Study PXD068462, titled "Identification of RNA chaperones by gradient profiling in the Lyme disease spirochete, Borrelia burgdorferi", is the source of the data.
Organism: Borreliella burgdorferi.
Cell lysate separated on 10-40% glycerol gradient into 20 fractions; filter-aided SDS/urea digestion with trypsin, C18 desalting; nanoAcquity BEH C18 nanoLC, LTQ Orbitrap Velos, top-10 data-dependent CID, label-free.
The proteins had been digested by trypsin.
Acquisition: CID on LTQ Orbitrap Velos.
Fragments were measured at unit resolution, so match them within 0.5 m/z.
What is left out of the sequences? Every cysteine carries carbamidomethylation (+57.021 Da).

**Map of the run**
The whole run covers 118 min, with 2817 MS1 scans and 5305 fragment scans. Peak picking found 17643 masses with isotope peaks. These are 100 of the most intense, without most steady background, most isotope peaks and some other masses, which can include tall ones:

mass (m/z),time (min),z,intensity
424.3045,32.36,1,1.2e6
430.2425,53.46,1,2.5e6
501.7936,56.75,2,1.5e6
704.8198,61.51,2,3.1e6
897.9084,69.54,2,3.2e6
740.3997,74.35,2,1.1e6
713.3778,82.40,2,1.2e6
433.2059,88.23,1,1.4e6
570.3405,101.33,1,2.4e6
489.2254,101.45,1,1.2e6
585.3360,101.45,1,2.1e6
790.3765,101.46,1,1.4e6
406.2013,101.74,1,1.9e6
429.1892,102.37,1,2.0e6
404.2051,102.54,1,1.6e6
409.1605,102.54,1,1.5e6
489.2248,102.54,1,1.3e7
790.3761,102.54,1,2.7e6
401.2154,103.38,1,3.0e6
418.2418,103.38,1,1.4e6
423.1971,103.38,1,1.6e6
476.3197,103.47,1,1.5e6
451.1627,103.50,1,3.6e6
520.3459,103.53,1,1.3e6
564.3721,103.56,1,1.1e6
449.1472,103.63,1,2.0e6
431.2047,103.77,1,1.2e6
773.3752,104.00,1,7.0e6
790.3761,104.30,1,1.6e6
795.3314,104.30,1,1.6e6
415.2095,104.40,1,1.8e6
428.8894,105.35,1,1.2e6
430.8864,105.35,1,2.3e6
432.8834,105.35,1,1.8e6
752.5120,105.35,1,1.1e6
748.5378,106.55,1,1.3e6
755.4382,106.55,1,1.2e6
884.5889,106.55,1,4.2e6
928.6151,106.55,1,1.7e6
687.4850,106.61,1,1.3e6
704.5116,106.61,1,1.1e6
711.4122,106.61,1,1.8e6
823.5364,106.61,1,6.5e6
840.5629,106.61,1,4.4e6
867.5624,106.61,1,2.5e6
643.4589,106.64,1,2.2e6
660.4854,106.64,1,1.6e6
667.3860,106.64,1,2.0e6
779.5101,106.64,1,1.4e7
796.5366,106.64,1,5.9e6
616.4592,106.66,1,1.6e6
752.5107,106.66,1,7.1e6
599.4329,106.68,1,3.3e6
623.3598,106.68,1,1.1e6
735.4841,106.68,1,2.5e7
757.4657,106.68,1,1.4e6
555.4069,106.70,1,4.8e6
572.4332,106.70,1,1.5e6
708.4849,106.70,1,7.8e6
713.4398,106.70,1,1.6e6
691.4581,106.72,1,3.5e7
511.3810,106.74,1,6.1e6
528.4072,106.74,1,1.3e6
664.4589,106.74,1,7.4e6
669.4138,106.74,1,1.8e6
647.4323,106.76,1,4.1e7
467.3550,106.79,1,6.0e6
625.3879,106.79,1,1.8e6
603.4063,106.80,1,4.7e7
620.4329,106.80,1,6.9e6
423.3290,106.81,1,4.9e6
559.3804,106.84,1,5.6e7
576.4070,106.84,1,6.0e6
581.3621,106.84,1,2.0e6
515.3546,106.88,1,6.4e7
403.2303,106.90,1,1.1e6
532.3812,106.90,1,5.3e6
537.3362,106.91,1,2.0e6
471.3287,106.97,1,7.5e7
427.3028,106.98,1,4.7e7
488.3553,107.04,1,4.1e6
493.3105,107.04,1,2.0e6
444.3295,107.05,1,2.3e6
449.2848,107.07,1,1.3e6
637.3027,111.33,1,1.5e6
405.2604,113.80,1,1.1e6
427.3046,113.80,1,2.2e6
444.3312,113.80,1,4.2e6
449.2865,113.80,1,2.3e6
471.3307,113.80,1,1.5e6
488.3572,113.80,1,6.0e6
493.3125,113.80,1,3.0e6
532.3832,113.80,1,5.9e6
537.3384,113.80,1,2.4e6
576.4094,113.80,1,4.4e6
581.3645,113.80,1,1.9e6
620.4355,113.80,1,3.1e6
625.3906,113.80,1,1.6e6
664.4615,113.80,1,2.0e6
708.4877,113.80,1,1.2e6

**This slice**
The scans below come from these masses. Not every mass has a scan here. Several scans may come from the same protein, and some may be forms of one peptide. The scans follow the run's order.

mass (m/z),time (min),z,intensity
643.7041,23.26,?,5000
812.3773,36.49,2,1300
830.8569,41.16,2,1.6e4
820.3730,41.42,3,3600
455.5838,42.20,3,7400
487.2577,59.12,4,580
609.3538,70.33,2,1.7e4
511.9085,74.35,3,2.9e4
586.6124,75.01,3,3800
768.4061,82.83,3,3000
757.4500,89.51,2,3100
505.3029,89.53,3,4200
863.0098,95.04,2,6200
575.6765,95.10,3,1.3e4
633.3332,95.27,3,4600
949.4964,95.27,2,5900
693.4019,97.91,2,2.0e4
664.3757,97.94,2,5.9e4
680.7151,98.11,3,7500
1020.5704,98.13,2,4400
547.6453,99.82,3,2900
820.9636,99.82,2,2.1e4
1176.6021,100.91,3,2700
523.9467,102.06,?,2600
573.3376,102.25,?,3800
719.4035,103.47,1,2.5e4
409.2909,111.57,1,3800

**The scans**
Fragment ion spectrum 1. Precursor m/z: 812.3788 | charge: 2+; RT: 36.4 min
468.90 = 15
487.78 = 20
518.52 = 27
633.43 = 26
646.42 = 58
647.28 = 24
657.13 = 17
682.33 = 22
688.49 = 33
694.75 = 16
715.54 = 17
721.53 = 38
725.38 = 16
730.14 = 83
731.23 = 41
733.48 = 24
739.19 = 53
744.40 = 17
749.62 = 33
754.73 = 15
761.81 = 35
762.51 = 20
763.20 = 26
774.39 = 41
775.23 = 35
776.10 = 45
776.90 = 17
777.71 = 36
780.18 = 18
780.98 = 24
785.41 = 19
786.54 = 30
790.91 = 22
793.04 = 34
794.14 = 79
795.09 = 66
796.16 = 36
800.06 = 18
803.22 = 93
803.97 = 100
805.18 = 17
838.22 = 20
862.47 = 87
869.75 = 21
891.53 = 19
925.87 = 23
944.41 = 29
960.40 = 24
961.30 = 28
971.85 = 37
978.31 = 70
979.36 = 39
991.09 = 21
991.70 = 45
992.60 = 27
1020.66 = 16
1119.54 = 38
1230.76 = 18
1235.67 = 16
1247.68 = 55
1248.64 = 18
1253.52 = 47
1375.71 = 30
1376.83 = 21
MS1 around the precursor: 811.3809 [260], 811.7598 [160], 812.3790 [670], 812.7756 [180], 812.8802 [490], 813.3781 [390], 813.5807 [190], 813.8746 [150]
Plausible peptides:
#1 IEKFQSEEQQQTE, 99%
Peak annotations:
633.43  y(5)
646.42  b(5)
647.28  b(5) isotope
688.49  b(11)++
733.48  b(6)
762.51  y(6)
803.22  precursor-H2O++
862.47  b(7)
891.53  y(7)
960.40  y(8)-H2O
978.31  y(8)
979.36  y(8) isotope
1119.54  b(9)
1247.68  b(10)
1248.64  b(10) isotope
1253.52  y(10)
1375.71  b(11)
1376.83  b(11) isotope

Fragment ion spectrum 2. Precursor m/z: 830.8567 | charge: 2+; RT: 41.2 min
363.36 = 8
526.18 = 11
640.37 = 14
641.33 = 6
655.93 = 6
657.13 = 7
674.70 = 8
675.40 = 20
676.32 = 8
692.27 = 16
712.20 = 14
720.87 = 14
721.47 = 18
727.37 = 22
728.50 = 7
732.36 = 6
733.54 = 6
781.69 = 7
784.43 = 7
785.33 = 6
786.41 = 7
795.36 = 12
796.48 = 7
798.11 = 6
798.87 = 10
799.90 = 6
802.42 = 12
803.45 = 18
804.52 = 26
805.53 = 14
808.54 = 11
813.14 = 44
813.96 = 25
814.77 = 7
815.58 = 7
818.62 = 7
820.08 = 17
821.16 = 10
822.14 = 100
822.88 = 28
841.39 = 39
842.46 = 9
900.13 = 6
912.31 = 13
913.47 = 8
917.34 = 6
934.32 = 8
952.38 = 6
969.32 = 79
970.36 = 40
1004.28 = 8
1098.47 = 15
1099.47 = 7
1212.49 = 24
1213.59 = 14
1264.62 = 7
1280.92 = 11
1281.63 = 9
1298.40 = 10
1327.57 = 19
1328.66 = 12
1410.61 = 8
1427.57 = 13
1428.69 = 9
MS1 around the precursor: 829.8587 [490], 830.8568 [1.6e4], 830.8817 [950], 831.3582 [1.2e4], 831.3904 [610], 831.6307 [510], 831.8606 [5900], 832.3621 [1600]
Plausible peptides:
#1 GYLDNEGANSNYESK, 99%
Peak annotations:
363.36  y(3)
526.18  y(4)
640.37  y(5)
641.33  y(5) isotope
675.40  b(6)-NH3
676.32  b(6)-NH3 isotope
692.27  b(6)
720.87  y(13)++
727.37  y(6)
728.50  y(6) isotope
732.36  b(7)-NH3
802.42  y(14)++ or b(8)-H2O
822.14  precursor-H2O++
841.39  y(7)
842.46  y(7) isotope
912.31  y(8)
913.47  y(8) isotope
917.34  b(9)-NH3
934.32  b(9)
952.38  y(9)-NH3
969.32  y(9)
970.36  y(9) isotope
1098.47  y(10)
1099.47  y(10) isotope
1212.49  y(11)
1213.59  y(11) isotope
1298.40  b(12)
1327.57  y(12)
1328.66  y(12) isotope
1410.61  b(13)-NH3
1427.57  b(13)
1428.69  b(13) isotope

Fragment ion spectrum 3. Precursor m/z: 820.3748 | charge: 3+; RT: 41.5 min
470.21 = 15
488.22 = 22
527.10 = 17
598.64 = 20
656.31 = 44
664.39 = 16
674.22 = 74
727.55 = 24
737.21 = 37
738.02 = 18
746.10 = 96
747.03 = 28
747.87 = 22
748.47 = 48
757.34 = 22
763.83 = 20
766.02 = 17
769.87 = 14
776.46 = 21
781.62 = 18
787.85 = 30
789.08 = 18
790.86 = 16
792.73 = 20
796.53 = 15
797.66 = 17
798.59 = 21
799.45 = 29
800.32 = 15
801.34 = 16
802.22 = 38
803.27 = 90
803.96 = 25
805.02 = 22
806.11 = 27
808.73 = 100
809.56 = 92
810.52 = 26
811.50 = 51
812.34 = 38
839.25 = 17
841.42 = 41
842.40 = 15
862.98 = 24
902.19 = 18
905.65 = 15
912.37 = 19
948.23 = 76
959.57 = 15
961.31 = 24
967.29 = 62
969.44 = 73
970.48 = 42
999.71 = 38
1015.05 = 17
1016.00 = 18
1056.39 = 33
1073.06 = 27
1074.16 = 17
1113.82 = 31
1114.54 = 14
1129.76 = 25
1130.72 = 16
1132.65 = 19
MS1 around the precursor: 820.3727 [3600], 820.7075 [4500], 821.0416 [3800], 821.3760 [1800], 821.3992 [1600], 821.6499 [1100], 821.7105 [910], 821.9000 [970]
Relative to scan 2, the neutral mass is about 798.40 Da heavier. The peaks in common include that scan's y(6), y(7), y(8) and y(9).
Plausible peptides:
#1 SNLNNQKGYLDNEGANSNYESK, 99%
Peak annotations:
664.39  y(12)++
727.55  y(6)
746.10  b(13)++
799.45  b(7)
800.32  b(7) isotope
802.22  y(14)++
841.42  y(7)
842.40  y(7) isotope
912.37  y(8)
967.29  b(18)++
969.44  y(9)
970.48  y(9) isotope
1016.00  y(18)++
1073.06  y(19)++
1113.82  b(20)++
1114.54  b(10)-H2O
1129.76  y(20)++
1132.65  b(10)

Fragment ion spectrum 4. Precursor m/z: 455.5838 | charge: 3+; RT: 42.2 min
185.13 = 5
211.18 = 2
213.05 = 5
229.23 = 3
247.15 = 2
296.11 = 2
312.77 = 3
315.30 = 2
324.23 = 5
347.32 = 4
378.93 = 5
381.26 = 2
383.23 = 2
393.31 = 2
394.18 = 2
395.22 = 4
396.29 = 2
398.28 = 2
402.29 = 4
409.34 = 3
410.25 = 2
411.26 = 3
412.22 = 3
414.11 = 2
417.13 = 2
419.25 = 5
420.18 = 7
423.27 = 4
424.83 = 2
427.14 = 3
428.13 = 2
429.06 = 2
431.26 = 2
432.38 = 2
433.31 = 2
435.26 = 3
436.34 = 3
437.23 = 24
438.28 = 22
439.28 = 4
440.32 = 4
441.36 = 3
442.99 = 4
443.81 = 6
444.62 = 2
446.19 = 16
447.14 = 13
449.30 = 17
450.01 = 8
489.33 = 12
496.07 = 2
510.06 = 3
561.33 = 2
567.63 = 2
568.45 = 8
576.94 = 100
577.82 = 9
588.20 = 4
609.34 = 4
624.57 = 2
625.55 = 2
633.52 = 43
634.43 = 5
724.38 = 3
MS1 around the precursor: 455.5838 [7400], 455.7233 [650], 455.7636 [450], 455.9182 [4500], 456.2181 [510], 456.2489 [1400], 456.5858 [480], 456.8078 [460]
Plausible peptides:
#1 VLKDGQDYVISK, 98%
Peak annotations:
185.13  a(2)
213.05  b(2)
446.19  y(4)
576.94  y(10)++
609.34  y(5)
633.52  y(11)++
724.38  y(6)

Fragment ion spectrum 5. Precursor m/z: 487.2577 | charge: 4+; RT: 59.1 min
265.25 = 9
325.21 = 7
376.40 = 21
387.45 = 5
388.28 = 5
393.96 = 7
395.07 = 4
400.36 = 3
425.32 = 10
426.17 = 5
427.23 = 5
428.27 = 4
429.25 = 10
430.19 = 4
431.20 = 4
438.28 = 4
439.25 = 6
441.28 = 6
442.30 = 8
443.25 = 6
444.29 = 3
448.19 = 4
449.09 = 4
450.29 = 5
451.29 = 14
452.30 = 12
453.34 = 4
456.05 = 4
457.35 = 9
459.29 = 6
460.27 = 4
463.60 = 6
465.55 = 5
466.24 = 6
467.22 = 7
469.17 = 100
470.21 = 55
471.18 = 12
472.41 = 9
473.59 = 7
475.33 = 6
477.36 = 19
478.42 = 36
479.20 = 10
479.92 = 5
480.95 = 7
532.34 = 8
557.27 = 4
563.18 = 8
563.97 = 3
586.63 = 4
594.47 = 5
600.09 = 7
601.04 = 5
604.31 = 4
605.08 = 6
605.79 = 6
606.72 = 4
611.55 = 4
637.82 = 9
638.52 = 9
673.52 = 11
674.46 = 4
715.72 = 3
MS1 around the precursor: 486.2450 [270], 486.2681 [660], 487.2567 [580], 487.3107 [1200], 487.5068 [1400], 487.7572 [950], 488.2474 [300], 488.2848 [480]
Plausible peptides:
#1 MQKAVSEHEFIEEIKK, 90%
Peak annotations:
459.29  b(4)
477.36  b(12)+++
563.18  y(14)+++

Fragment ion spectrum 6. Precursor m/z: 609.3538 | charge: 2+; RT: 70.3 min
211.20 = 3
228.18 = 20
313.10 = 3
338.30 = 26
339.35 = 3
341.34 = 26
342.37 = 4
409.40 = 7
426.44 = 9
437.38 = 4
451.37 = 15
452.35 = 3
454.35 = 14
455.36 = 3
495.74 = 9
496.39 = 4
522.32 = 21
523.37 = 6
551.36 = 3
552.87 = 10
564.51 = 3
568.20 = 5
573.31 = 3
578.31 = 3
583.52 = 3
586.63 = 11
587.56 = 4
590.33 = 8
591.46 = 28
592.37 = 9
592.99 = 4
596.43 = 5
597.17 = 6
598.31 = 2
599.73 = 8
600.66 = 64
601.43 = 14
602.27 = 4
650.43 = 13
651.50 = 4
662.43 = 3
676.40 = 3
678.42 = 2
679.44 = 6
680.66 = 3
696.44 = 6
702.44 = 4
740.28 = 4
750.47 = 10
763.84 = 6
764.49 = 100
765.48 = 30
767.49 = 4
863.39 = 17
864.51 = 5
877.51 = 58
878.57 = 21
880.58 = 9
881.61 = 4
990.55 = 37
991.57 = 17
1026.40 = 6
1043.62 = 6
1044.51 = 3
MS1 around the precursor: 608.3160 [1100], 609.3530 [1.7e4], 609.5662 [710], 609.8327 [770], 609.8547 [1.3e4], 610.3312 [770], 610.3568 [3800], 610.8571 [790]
Plausible peptides:
#1 LNLINQALYR, 99%
Peak annotations:
211.20  b(2)-NH3
228.18  b(2)
338.30  y(2)
341.34  b(3)
426.44  a(4)
437.38  b(4)-NH3
451.37  y(3)
452.35  y(3) isotope
454.35  b(4)
455.36  b(4) isotope
495.74  y(8)++
522.32  y(4)
523.37  y(4) isotope
551.36  b(5)-NH3
552.87  y(9)++
600.66  precursor-H2O++
650.43  y(5)
651.50  y(5) isotope
678.42  b(6)-H2O
679.44  b(6)-NH3
696.44  b(6)
750.47  b(7)-NH3
764.49  y(6)
765.48  y(6) isotope
767.49  b(7)
877.51  y(7)
878.57  y(7) isotope
880.58  b(8)
881.61  b(8) isotope
990.55  y(8)
991.57  y(8) isotope
1043.62  b(9)
1044.51  b(9) isotope

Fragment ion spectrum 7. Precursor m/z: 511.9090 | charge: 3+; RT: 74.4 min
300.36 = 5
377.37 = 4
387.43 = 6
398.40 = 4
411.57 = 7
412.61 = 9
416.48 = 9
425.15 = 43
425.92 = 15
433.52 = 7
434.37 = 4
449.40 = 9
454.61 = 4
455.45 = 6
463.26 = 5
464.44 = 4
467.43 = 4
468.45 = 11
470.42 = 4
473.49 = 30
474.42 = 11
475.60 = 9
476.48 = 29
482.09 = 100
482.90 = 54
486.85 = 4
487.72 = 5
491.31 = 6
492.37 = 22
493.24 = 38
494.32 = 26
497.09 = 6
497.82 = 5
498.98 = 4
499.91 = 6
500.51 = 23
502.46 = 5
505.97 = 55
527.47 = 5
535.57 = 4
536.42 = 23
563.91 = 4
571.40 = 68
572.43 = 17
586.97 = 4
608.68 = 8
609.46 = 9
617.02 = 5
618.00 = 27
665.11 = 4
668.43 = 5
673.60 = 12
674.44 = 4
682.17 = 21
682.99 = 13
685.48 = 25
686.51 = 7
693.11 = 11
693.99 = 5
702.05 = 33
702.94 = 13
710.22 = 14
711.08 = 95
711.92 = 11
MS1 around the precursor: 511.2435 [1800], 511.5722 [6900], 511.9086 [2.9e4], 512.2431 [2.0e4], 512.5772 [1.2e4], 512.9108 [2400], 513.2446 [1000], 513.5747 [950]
Plausible peptides: unidentified

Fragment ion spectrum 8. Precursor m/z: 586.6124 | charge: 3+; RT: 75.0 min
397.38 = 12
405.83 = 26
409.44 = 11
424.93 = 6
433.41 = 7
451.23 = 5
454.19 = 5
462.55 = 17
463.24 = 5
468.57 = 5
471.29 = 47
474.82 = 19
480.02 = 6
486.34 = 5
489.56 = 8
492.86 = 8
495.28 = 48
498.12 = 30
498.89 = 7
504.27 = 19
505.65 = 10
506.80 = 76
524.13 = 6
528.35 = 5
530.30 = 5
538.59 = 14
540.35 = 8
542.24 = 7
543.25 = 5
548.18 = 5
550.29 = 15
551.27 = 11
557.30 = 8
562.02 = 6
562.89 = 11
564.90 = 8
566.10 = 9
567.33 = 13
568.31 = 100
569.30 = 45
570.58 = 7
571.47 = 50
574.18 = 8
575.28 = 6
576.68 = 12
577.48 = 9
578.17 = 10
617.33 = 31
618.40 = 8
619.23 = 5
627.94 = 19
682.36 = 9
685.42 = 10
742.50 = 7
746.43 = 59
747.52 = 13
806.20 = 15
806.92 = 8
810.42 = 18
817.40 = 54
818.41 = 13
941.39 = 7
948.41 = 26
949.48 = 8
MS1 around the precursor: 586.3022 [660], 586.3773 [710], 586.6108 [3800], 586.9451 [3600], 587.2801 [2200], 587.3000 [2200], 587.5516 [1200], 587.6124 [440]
Plausible peptides:
#1 NMHDLAQMAEIDLEK, 99%
Peak annotations:
405.83  b(7)++
409.44  y(7)++
471.29  b(8)++
474.82  y(8)++
498.12  b(4)
504.27  y(4)
506.80  b(9)++
571.47  b(10)++
574.18  y(10)++
617.33  y(5)
618.40  y(5) isotope
627.94  b(11)++
682.36  b(6)
685.42  b(12)++
746.43  y(6)
747.52  y(6) isotope
810.42  b(7)
817.40  y(7)
818.41  y(7) isotope
941.39  b(8)
948.41  y(8)
949.48  y(8) isotope

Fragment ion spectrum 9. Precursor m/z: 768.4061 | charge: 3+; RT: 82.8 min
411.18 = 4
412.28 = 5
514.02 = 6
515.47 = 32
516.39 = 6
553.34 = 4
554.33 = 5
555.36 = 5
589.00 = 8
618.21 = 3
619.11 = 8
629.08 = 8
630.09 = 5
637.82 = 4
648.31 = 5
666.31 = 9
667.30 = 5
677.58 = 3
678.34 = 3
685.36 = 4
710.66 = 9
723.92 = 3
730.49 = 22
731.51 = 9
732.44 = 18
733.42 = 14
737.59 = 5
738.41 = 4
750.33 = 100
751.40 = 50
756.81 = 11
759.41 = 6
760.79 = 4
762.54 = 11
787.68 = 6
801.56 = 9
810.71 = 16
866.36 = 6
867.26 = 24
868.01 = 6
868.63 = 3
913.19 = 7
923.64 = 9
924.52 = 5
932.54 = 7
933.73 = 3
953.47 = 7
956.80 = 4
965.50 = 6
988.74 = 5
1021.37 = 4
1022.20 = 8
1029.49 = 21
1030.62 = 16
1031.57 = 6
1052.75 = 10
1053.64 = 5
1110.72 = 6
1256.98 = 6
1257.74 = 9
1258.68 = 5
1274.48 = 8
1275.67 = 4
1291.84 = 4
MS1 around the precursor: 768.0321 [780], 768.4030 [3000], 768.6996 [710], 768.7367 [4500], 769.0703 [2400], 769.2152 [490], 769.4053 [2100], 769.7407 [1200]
Plausible peptides:
#1 QAEEIIAEKDFPMAPLYIPK, 99%
Peak annotations:
515.47  y(9)++
553.34  b(5)-H2O
554.33  b(5)-NH3
589.00  y(10)++
629.08  b(11)-H2O++
666.31  b(6)-H2O
710.66  y(12)++
730.49  y(6)
731.51  y(6) isotope
762.54  precursor-H2O+++
801.56  y(7)
810.71  y(14)++
866.36  b(8)-H2O
867.26  y(15)++ or b(8)-NH3
923.64  y(16)++
932.54  y(8)
933.73  y(8) isotope
1029.49  y(9)
1052.75  y(18)++
1274.48  b(11)
1275.67  b(11) isotope
1291.84  y(11)

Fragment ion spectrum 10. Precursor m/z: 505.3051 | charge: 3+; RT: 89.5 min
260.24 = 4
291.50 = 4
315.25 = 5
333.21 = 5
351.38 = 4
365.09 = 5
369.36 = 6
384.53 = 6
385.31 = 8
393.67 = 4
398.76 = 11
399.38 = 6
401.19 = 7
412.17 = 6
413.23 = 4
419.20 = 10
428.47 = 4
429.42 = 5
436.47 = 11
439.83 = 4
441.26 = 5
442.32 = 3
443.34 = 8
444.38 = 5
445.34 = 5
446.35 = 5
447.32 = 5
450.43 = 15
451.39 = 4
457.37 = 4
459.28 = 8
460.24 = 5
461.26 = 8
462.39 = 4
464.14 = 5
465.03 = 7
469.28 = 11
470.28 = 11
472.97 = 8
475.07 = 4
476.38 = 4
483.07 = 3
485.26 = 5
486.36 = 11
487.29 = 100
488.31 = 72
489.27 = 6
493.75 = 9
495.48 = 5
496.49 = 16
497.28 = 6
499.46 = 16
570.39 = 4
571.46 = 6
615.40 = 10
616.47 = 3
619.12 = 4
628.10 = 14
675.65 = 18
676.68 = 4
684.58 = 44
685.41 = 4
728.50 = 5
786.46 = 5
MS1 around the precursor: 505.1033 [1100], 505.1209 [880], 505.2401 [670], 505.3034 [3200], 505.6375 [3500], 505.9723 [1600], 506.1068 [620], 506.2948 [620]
Plausible peptides:
#1 KQSILSELNQLLK, 90%
Peak annotations:
260.24  y(2)
450.43  b(8)++
457.37  b(4)
472.97  y(8)++
499.46  precursor-H2O+++
570.39  b(5)
615.40  y(5)
616.47  y(5) isotope
628.10  b(11)++
675.65  b(12)-H2O++
684.58  b(12)++
728.50  y(6)
786.46  b(7)

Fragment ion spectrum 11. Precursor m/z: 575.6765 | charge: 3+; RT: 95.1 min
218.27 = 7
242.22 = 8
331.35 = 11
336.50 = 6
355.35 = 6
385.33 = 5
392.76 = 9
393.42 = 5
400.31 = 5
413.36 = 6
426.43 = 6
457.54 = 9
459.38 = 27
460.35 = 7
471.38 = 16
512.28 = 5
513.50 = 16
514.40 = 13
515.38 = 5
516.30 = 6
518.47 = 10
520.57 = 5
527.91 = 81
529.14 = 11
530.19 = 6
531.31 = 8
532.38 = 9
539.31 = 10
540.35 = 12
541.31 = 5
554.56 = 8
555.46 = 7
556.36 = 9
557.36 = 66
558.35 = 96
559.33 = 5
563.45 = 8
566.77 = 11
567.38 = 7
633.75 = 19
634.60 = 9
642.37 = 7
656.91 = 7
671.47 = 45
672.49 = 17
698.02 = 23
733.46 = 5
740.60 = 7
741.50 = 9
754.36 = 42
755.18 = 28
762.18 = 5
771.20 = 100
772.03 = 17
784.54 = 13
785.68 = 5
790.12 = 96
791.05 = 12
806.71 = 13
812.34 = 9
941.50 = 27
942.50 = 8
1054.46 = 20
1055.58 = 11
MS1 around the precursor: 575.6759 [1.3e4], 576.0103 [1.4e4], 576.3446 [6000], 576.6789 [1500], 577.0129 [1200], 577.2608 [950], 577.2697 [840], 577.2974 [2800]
Plausible peptides:
#1 LADIKEAAELVLQIAK, 98%
Peak annotations:
218.27  y(2)
331.35  y(3)
392.76  y(7)++
413.36  b(4)
457.54  y(8)++
459.38  y(4)
460.35  y(4) isotope
471.38  b(9)++
527.91  b(10)++
633.75  b(12)++
642.37  a(6)
656.91  y(12)++
671.47  y(6)
672.49  y(6) isotope
698.02  b(13)++
741.50  b(7)
754.36  b(14)++
771.20  y(14)++
784.54  y(7)
785.68  y(7) isotope
790.12  b(15)++
806.71  y(15)++
812.34  b(8)
941.50  b(9)
942.50  b(9) isotope
1054.46  b(10)

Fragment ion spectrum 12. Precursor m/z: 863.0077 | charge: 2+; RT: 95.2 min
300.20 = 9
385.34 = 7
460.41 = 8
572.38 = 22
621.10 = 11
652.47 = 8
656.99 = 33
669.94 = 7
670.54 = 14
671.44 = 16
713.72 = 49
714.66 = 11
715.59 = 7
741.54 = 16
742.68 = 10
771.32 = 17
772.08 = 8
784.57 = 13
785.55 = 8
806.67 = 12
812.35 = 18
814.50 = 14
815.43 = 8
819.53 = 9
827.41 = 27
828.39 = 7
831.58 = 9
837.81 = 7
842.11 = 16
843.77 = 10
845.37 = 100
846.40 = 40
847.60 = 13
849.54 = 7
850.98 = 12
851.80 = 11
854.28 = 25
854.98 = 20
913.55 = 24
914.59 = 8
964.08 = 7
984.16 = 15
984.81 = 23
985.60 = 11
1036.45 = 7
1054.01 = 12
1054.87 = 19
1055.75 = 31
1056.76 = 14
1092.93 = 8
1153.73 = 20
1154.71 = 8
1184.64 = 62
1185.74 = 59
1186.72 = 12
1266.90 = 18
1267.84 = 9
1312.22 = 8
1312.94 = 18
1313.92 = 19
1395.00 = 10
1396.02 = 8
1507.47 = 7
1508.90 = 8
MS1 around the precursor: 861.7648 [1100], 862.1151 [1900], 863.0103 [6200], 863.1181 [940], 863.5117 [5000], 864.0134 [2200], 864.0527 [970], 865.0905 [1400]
The same neutral mass as scan 11, at another charge and at about the same time. Shared peaks include scan 11's b(7), b(8), y(6), y(7), y(12)++, y(14)++ and y(15)++.
Plausible peptides:
#1 LADIKEAAELVLQIAK, 99%
Peak annotations:
300.20  b(3)
385.34  a(4)
572.38  y(5)
652.47  b(6)-H2O
656.99  y(12)++
670.54  b(6)
671.44  y(6)
713.72  y(13)++
741.54  b(7)
742.68  b(7) isotope
771.32  y(14)++
784.57  y(7)
785.55  y(7) isotope
806.67  y(15)++
812.35  b(8)
854.28  precursor-H2O++
913.55  y(8)
914.59  y(8) isotope
984.81  y(9)
1036.45  b(10)-H2O
1055.75  y(10)
1056.76  y(10) isotope
1153.73  b(11)
1154.71  b(11) isotope
1184.64  y(11)
1185.74  y(11) isotope
1266.90  b(12)
1267.84  b(12) isotope
1312.94  y(12)
1395.00  b(13)
1396.02  b(13) isotope

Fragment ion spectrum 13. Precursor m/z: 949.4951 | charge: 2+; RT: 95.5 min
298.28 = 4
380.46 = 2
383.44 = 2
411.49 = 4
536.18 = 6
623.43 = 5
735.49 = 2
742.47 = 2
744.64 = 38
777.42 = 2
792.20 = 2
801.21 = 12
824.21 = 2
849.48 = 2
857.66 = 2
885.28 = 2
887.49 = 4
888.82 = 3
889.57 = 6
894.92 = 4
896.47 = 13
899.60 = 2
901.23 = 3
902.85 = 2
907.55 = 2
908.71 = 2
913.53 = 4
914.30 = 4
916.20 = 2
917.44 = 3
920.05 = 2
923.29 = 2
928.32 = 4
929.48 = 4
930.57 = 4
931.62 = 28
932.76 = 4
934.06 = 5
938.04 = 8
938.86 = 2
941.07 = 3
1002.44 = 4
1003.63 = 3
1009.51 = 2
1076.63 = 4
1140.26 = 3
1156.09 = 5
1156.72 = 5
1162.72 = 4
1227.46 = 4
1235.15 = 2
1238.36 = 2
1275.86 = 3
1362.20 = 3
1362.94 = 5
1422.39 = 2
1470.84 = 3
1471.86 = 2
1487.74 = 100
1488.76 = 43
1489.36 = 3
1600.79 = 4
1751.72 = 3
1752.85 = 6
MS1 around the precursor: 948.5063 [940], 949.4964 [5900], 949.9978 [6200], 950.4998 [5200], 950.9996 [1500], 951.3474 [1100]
Plausible peptides:
#1 LLAIPYAFLCISCQTK, 99%
Peak annotations:
298.28  b(3)
383.44  a(4)
411.49  b(4)
536.18  y(4)
623.43  y(5)
742.47  b(7)
744.64  y(12)++
801.21  y(13)++
889.57  b(8)
896.47  y(7)
1009.51  y(8)
1156.72  y(9)
1162.72  b(10)
1275.86  b(11)
1362.94  b(12)
1470.84  y(12)-NH3
1471.86  y(12)-NH3 isotope
1487.74  y(12)
1488.76  y(12) isotope
1600.79  y(13)

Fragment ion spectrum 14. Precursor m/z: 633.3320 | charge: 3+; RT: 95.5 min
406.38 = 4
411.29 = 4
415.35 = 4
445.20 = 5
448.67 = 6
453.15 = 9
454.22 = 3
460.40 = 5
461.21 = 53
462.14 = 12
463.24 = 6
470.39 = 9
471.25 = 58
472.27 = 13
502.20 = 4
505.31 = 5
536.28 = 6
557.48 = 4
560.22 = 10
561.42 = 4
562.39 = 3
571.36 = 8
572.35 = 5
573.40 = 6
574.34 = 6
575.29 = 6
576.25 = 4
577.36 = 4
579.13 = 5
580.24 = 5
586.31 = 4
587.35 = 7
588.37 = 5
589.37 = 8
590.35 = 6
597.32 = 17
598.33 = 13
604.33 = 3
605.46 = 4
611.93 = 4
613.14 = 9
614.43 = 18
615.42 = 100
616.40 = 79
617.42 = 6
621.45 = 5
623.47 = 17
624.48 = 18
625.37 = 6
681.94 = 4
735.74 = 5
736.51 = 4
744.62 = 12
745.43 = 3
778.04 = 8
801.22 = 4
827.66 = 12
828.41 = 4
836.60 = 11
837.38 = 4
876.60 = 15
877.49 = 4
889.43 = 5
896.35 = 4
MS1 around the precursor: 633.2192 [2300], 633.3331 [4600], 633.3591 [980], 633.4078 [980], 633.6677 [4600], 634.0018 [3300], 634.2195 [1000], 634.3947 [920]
Same neutral mass as scan 13, in a different charge state and at about the same time. Recurring here: that scan's b(4), b(8), y(4), y(5), y(7) and y(12)++.
Plausible peptides:
#1 LLAIPYAFLCISCQTK, 90%
Peak annotations:
411.29  b(4)
536.28  y(4)
614.43  y(10)++
623.47  y(5)
744.62  y(12)++
836.60  y(14)++
876.60  b(15)++
889.43  b(8)
896.35  y(7)

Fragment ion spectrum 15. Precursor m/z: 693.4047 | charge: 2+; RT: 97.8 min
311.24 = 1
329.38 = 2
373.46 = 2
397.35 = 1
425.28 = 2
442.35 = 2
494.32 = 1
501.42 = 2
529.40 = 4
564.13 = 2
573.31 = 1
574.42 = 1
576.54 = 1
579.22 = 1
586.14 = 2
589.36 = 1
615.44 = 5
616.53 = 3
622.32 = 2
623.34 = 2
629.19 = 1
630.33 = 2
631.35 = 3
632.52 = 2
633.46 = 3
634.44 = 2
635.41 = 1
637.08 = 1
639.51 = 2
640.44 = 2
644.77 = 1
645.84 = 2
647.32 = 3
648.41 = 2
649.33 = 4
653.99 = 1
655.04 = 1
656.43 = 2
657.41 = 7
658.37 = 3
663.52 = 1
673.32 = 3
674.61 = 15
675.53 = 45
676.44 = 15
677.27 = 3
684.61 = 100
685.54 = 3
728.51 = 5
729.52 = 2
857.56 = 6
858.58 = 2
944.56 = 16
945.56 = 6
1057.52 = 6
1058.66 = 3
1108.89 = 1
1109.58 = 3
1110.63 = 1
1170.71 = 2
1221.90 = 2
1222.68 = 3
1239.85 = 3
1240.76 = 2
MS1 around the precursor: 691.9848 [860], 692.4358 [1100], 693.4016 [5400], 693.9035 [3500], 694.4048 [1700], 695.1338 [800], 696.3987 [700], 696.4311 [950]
Compared with scan 10, this peptide measures about 128.10 Da lighter. Shared peaks include scan 10's y(5) and y(6). Shifted by that mass: scan 10's b(7) to 658.37 (b(6) here).
Plausible peptides:
#1 QSILSELNQLLK, 99%
Peak annotations:
425.28  b(4)-NH3
615.44  y(5)
658.37  b(6)
684.61  precursor-H2O++
728.51  y(6)
729.52  y(6) isotope
944.56  y(8)
945.56  y(8) isotope
1057.52  y(9)
1058.66  y(9) isotope
1109.58  b(10)-NH3
1110.63  b(10)-NH3 isotope
1222.68  b(11)-NH3

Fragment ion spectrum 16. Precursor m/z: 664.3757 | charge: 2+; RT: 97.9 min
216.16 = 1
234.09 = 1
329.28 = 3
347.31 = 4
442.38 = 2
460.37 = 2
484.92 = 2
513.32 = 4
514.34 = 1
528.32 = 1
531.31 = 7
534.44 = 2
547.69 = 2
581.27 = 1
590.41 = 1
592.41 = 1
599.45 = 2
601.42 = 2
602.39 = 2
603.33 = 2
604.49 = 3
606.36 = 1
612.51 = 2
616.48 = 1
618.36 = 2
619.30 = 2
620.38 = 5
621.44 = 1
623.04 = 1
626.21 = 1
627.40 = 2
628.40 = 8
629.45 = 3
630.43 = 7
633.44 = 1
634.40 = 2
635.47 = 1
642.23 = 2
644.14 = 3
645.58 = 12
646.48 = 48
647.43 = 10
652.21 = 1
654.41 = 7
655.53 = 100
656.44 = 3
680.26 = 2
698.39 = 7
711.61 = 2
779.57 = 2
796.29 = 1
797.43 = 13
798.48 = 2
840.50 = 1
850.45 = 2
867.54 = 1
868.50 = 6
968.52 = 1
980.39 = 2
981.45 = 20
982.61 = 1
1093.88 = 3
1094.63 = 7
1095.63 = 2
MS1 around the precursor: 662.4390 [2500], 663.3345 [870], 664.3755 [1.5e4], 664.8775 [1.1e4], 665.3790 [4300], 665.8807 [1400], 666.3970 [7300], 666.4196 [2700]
Plausible peptides:
#1 EIVQEVVALLNT, 99%
Peak annotations:
329.28  y(3)-H2O
347.31  y(3)
513.32  y(5)-H2O
531.31  y(5)
599.45  b(5)
630.43  y(6)
655.53  precursor-H2O++
680.26  b(6)-H2O
698.39  b(6)
797.43  b(7)
798.48  b(7) isotope
868.50  b(8)
981.45  b(9)
982.61  b(9) isotope
1094.63  b(10)
1095.63  b(10) isotope

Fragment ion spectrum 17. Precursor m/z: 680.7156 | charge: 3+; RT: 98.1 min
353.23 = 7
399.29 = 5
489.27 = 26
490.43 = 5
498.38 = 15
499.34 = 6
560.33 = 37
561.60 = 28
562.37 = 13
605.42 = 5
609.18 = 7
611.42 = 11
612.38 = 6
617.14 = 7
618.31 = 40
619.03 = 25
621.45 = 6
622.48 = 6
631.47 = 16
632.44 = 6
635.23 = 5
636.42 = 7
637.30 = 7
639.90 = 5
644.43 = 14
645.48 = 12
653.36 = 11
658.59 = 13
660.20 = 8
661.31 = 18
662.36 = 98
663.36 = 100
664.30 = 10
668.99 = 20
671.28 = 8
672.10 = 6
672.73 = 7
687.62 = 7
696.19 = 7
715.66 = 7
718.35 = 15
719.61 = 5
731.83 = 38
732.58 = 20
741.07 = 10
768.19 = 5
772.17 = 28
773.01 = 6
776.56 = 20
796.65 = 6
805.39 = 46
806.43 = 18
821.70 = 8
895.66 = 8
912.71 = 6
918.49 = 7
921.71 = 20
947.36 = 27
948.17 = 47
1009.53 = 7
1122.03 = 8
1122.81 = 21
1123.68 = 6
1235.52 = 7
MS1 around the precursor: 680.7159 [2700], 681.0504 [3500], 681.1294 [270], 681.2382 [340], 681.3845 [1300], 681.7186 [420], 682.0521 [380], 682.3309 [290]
Plausible peptides:
#1 VVEAVINAVNLISSAADQVK, 99%
Peak annotations:
399.29  b(4)
489.27  y(4)
490.43  y(4) isotope
498.38  b(5)
499.34  b(5) isotope
560.33  y(5)
611.42  b(6)
618.31  b(12)++
631.47  y(6)
632.44  y(6) isotope
653.36  b(13)-H2O++ or b(13)-NH3++
658.59  y(13)++
662.36  b(13)++
718.35  y(7)
731.83  b(15)-H2O++
741.07  b(15)++
772.17  y(15)++
776.56  b(16)++
805.39  y(8)
806.43  y(8) isotope
821.70  y(16)++
895.66  b(9)
918.49  y(9)
921.71  y(18)++
947.36  b(19)++
1009.53  b(10)
1122.81  b(11)
1123.68  b(11) isotope

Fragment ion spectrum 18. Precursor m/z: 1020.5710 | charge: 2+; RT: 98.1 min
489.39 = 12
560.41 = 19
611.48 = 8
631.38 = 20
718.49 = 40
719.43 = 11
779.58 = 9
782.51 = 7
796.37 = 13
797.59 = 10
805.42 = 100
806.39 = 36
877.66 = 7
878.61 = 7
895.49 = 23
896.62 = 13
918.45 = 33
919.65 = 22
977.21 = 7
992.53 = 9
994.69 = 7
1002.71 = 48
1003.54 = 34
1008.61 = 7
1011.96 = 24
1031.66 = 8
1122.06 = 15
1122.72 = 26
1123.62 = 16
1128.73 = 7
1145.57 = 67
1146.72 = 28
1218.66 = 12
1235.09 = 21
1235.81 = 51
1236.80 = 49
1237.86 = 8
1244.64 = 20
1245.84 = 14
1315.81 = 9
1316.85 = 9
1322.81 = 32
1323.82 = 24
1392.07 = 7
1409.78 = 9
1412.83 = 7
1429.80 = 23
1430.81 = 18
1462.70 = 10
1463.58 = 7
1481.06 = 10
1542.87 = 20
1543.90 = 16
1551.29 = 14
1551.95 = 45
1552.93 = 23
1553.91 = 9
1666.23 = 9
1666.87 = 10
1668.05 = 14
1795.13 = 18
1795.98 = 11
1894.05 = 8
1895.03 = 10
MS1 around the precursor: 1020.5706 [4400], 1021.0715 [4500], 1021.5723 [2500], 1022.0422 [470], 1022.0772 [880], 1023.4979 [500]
Same neutral mass as scan 17, at another charge and at about the same time. Recurring here: that scan's b(9), b(11), y(4), y(5), y(6), y(7), y(8) and y(9).
Plausible peptides:
#1 VVEAVINAVNLISSAADQVK, 99%
Peak annotations:
489.39  y(4)
560.41  y(5)
611.48  b(6)
631.38  y(6)
718.49  y(7)
719.43  y(7) isotope
779.58  b(8)-NH3
796.37  b(8)
805.42  y(8)
806.39  y(8) isotope
877.66  b(9)-H2O
878.61  b(9)-NH3
895.49  b(9)
896.62  b(9) isotope
918.45  y(9)
992.53  b(10)-NH3
1031.66  y(10)
1122.72  b(11)
1123.62  b(11) isotope
1128.73  y(11)-NH3
1145.57  y(11)
1146.72  y(11) isotope
1218.66  b(12)-NH3
1235.81  b(12)
1236.80  b(12) isotope
1244.64  y(12)
1245.84  y(12) isotope
1315.81  y(13)
1316.85  y(13) isotope
1322.81  b(13)
1323.82  b(13) isotope
1409.78  b(14)
1412.83  y(14)-NH3
1429.80  y(14)
1430.81  y(14) isotope
1542.87  y(15)
1543.90  y(15) isotope
1551.95  b(16)
1552.93  b(16) isotope
1666.87  b(17)
1795.13  b(18)
1795.98  b(18) isotope
1894.05  b(19)
1895.03  b(19) isotope

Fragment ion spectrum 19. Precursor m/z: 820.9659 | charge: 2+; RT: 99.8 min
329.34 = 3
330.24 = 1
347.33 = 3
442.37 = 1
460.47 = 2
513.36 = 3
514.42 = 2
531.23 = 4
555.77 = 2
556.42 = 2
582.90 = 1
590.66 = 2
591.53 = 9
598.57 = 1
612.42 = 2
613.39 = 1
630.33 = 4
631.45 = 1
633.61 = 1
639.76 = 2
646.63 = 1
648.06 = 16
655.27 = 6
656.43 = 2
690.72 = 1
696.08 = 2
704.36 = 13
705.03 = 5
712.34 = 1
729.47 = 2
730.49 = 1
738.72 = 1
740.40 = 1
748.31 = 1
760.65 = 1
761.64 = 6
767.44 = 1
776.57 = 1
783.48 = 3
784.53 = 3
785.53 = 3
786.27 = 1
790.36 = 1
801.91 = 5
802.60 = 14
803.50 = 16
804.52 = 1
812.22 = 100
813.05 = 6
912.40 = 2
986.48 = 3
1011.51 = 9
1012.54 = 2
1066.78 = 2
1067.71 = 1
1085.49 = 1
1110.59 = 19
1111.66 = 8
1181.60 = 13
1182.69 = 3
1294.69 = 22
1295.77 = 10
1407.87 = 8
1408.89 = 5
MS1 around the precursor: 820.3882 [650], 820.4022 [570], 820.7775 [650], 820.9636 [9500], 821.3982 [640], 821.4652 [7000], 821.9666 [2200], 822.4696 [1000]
Compared with scan 16, this peptide measures about 313.18 Da heavier. The peaks in common include that scan's y(3), y(5) and y(6). Moved by the same mass: scan 16's b(5) to 912.40 (b(8) here), b(6) to 1011.51 (b(9) here), b(7) to 1110.59 (b(10) here), b(8) to 1181.60 (b(11) here), b(9) to 1294.69 (b(12) here).
Plausible peptides:
#1 NAKEIVQEVVALLNT, 99%
Peak annotations:
347.33  y(3)
513.36  y(5)-H2O
531.23  y(5)
591.53  b(11)++
630.33  y(6)
631.45  y(6) isotope
648.06  b(12)++
655.27  b(6)
656.43  b(6) isotope
704.36  b(13)++
783.48  b(7)
812.22  precursor-H2O++
912.40  b(8)
986.48  y(9)
1011.51  b(9)
1012.54  b(9) isotope
1110.59  b(10)
1111.66  b(10) isotope
1181.60  b(11)
1182.69  b(11) isotope
1294.69  b(12)
1295.77  b(12) isotope
1407.87  b(13)
1408.89  b(13) isotope

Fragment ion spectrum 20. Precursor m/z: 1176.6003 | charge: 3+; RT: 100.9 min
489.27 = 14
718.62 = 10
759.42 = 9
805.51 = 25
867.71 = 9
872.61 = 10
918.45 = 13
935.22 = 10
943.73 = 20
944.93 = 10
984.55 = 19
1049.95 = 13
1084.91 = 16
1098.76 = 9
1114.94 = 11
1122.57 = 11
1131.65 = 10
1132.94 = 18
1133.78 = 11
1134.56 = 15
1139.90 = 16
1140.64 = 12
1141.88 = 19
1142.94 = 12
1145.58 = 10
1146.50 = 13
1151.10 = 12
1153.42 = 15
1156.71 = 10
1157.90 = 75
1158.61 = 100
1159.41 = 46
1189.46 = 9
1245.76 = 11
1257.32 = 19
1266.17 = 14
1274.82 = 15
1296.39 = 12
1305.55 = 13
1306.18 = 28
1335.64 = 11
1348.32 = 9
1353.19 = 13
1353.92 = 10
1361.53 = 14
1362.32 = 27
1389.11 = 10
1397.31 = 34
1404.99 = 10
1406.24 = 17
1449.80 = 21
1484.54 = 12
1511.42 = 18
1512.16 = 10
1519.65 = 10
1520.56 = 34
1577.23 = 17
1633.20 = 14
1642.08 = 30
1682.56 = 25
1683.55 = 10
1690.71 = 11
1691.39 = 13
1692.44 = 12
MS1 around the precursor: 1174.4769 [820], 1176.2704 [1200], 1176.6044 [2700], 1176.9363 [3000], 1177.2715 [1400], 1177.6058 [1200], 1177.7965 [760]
Plausible peptides:
#1 NTTDNLNASNEAN[Deamidated]KVVEAVINAVNLISSAADQVK, 10%
#2 N[Deamidated]TTDNLNASNEANKVVEAVINAVNLISSAADQVK, 10%
#3 NTTDNLNASNEANKVVEAVINAVNLISSAADQVK at M+1, 10%
#4 NTTDN[Deamidated]LNASNEANKVVEAVINAVNLISSAADQVK, 5%
#5 another sequence or form, 65%
Peak annotations for the leading candidate:
489.27  y(4)
718.62  y(7)
805.51  y(8)
918.45  y(9)
984.55  b(19)-H2O++
1049.95  b(20)++
1084.91  y(21)++
1145.58  y(11)
1146.50  a(11)
1305.55  b(25)++
1362.32  b(26)++
1511.42  b(30)-H2O++
1520.56  b(30)++
1642.08  b(32)++ or y(16)
1682.56  b(33)-H2O++
1691.39  b(33)++

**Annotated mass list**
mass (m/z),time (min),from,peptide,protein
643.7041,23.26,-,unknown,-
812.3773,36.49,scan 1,IEKFQSEEQQQTE,"CSN2 of Bos taurus, a contaminant"
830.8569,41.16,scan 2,GYLDNEGANSNYESK,ospD
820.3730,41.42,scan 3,SNLNNQKGYLDNEGANSNYESK,ospD
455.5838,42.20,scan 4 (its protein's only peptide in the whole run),VLKDGQDYVISK,fba (rests on one peptide)
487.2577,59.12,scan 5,MQKAVSEHEFIEEIKK,"DnaK suppressor, putative (O51190)"
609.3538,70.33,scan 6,LNLINQALYR,"DnaK suppressor, putative (O51190)"
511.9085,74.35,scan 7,unknown,-
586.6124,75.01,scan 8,NMHDLAQMAEIDLEK,ospD
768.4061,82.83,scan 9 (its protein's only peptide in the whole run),QAEEIIAEKDFPMAPLYIPK,BPBP-70 (rests on one peptide)
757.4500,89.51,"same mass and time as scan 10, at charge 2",KQSILSELNQLLK,ospD
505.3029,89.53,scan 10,KQSILSELNQLLK,ospD
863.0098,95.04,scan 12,LADIKEAAELVLQIAK,ospD
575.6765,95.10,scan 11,LADIKEAAELVLQIAK,ospD
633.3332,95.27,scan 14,LLAIPYAFLCISCQTK,"DnaK suppressor, putative (O51190)"
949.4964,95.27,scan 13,LLAIPYAFLCISCQTK,"DnaK suppressor, putative (O51190)"
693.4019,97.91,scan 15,QSILSELNQLLK,ospD
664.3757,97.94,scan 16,EIVQEVVALLNT,ospD
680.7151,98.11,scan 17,VVEAVINAVNLISSAADQVK,ospD
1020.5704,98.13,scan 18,VVEAVINAVNLISSAADQVK,ospD
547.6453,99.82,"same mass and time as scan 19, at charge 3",NAKEIVQEVVALLNT,ospD
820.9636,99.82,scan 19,NAKEIVQEVVALLNT,ospD
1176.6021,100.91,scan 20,NTTDNLNASNEAN[Deamidated]KVVEAVINAVNLISSAADQVK (only a guess),"ospD, if the peptide is right"
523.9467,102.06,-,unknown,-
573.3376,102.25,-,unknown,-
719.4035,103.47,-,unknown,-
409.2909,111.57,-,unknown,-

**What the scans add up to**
- Scans 2, 3, 8, 10, 11, 12, 15, 16, 17, 18 and 19: 9 peptides of Outer surface protein D (OspD) (ospD, H7C7Q2). These scans cover residues 31-65, 90-109, 114-128 and 227-257 of its 257 residues. Scan 20 may belong here too.
- Scans 5, 6, 13 and 14: 3 peptides of DnaK suppressor, putative (BB_0168, O51190). These scans cover residues 1-16, 73-82 and 103-118 of its 125 residues.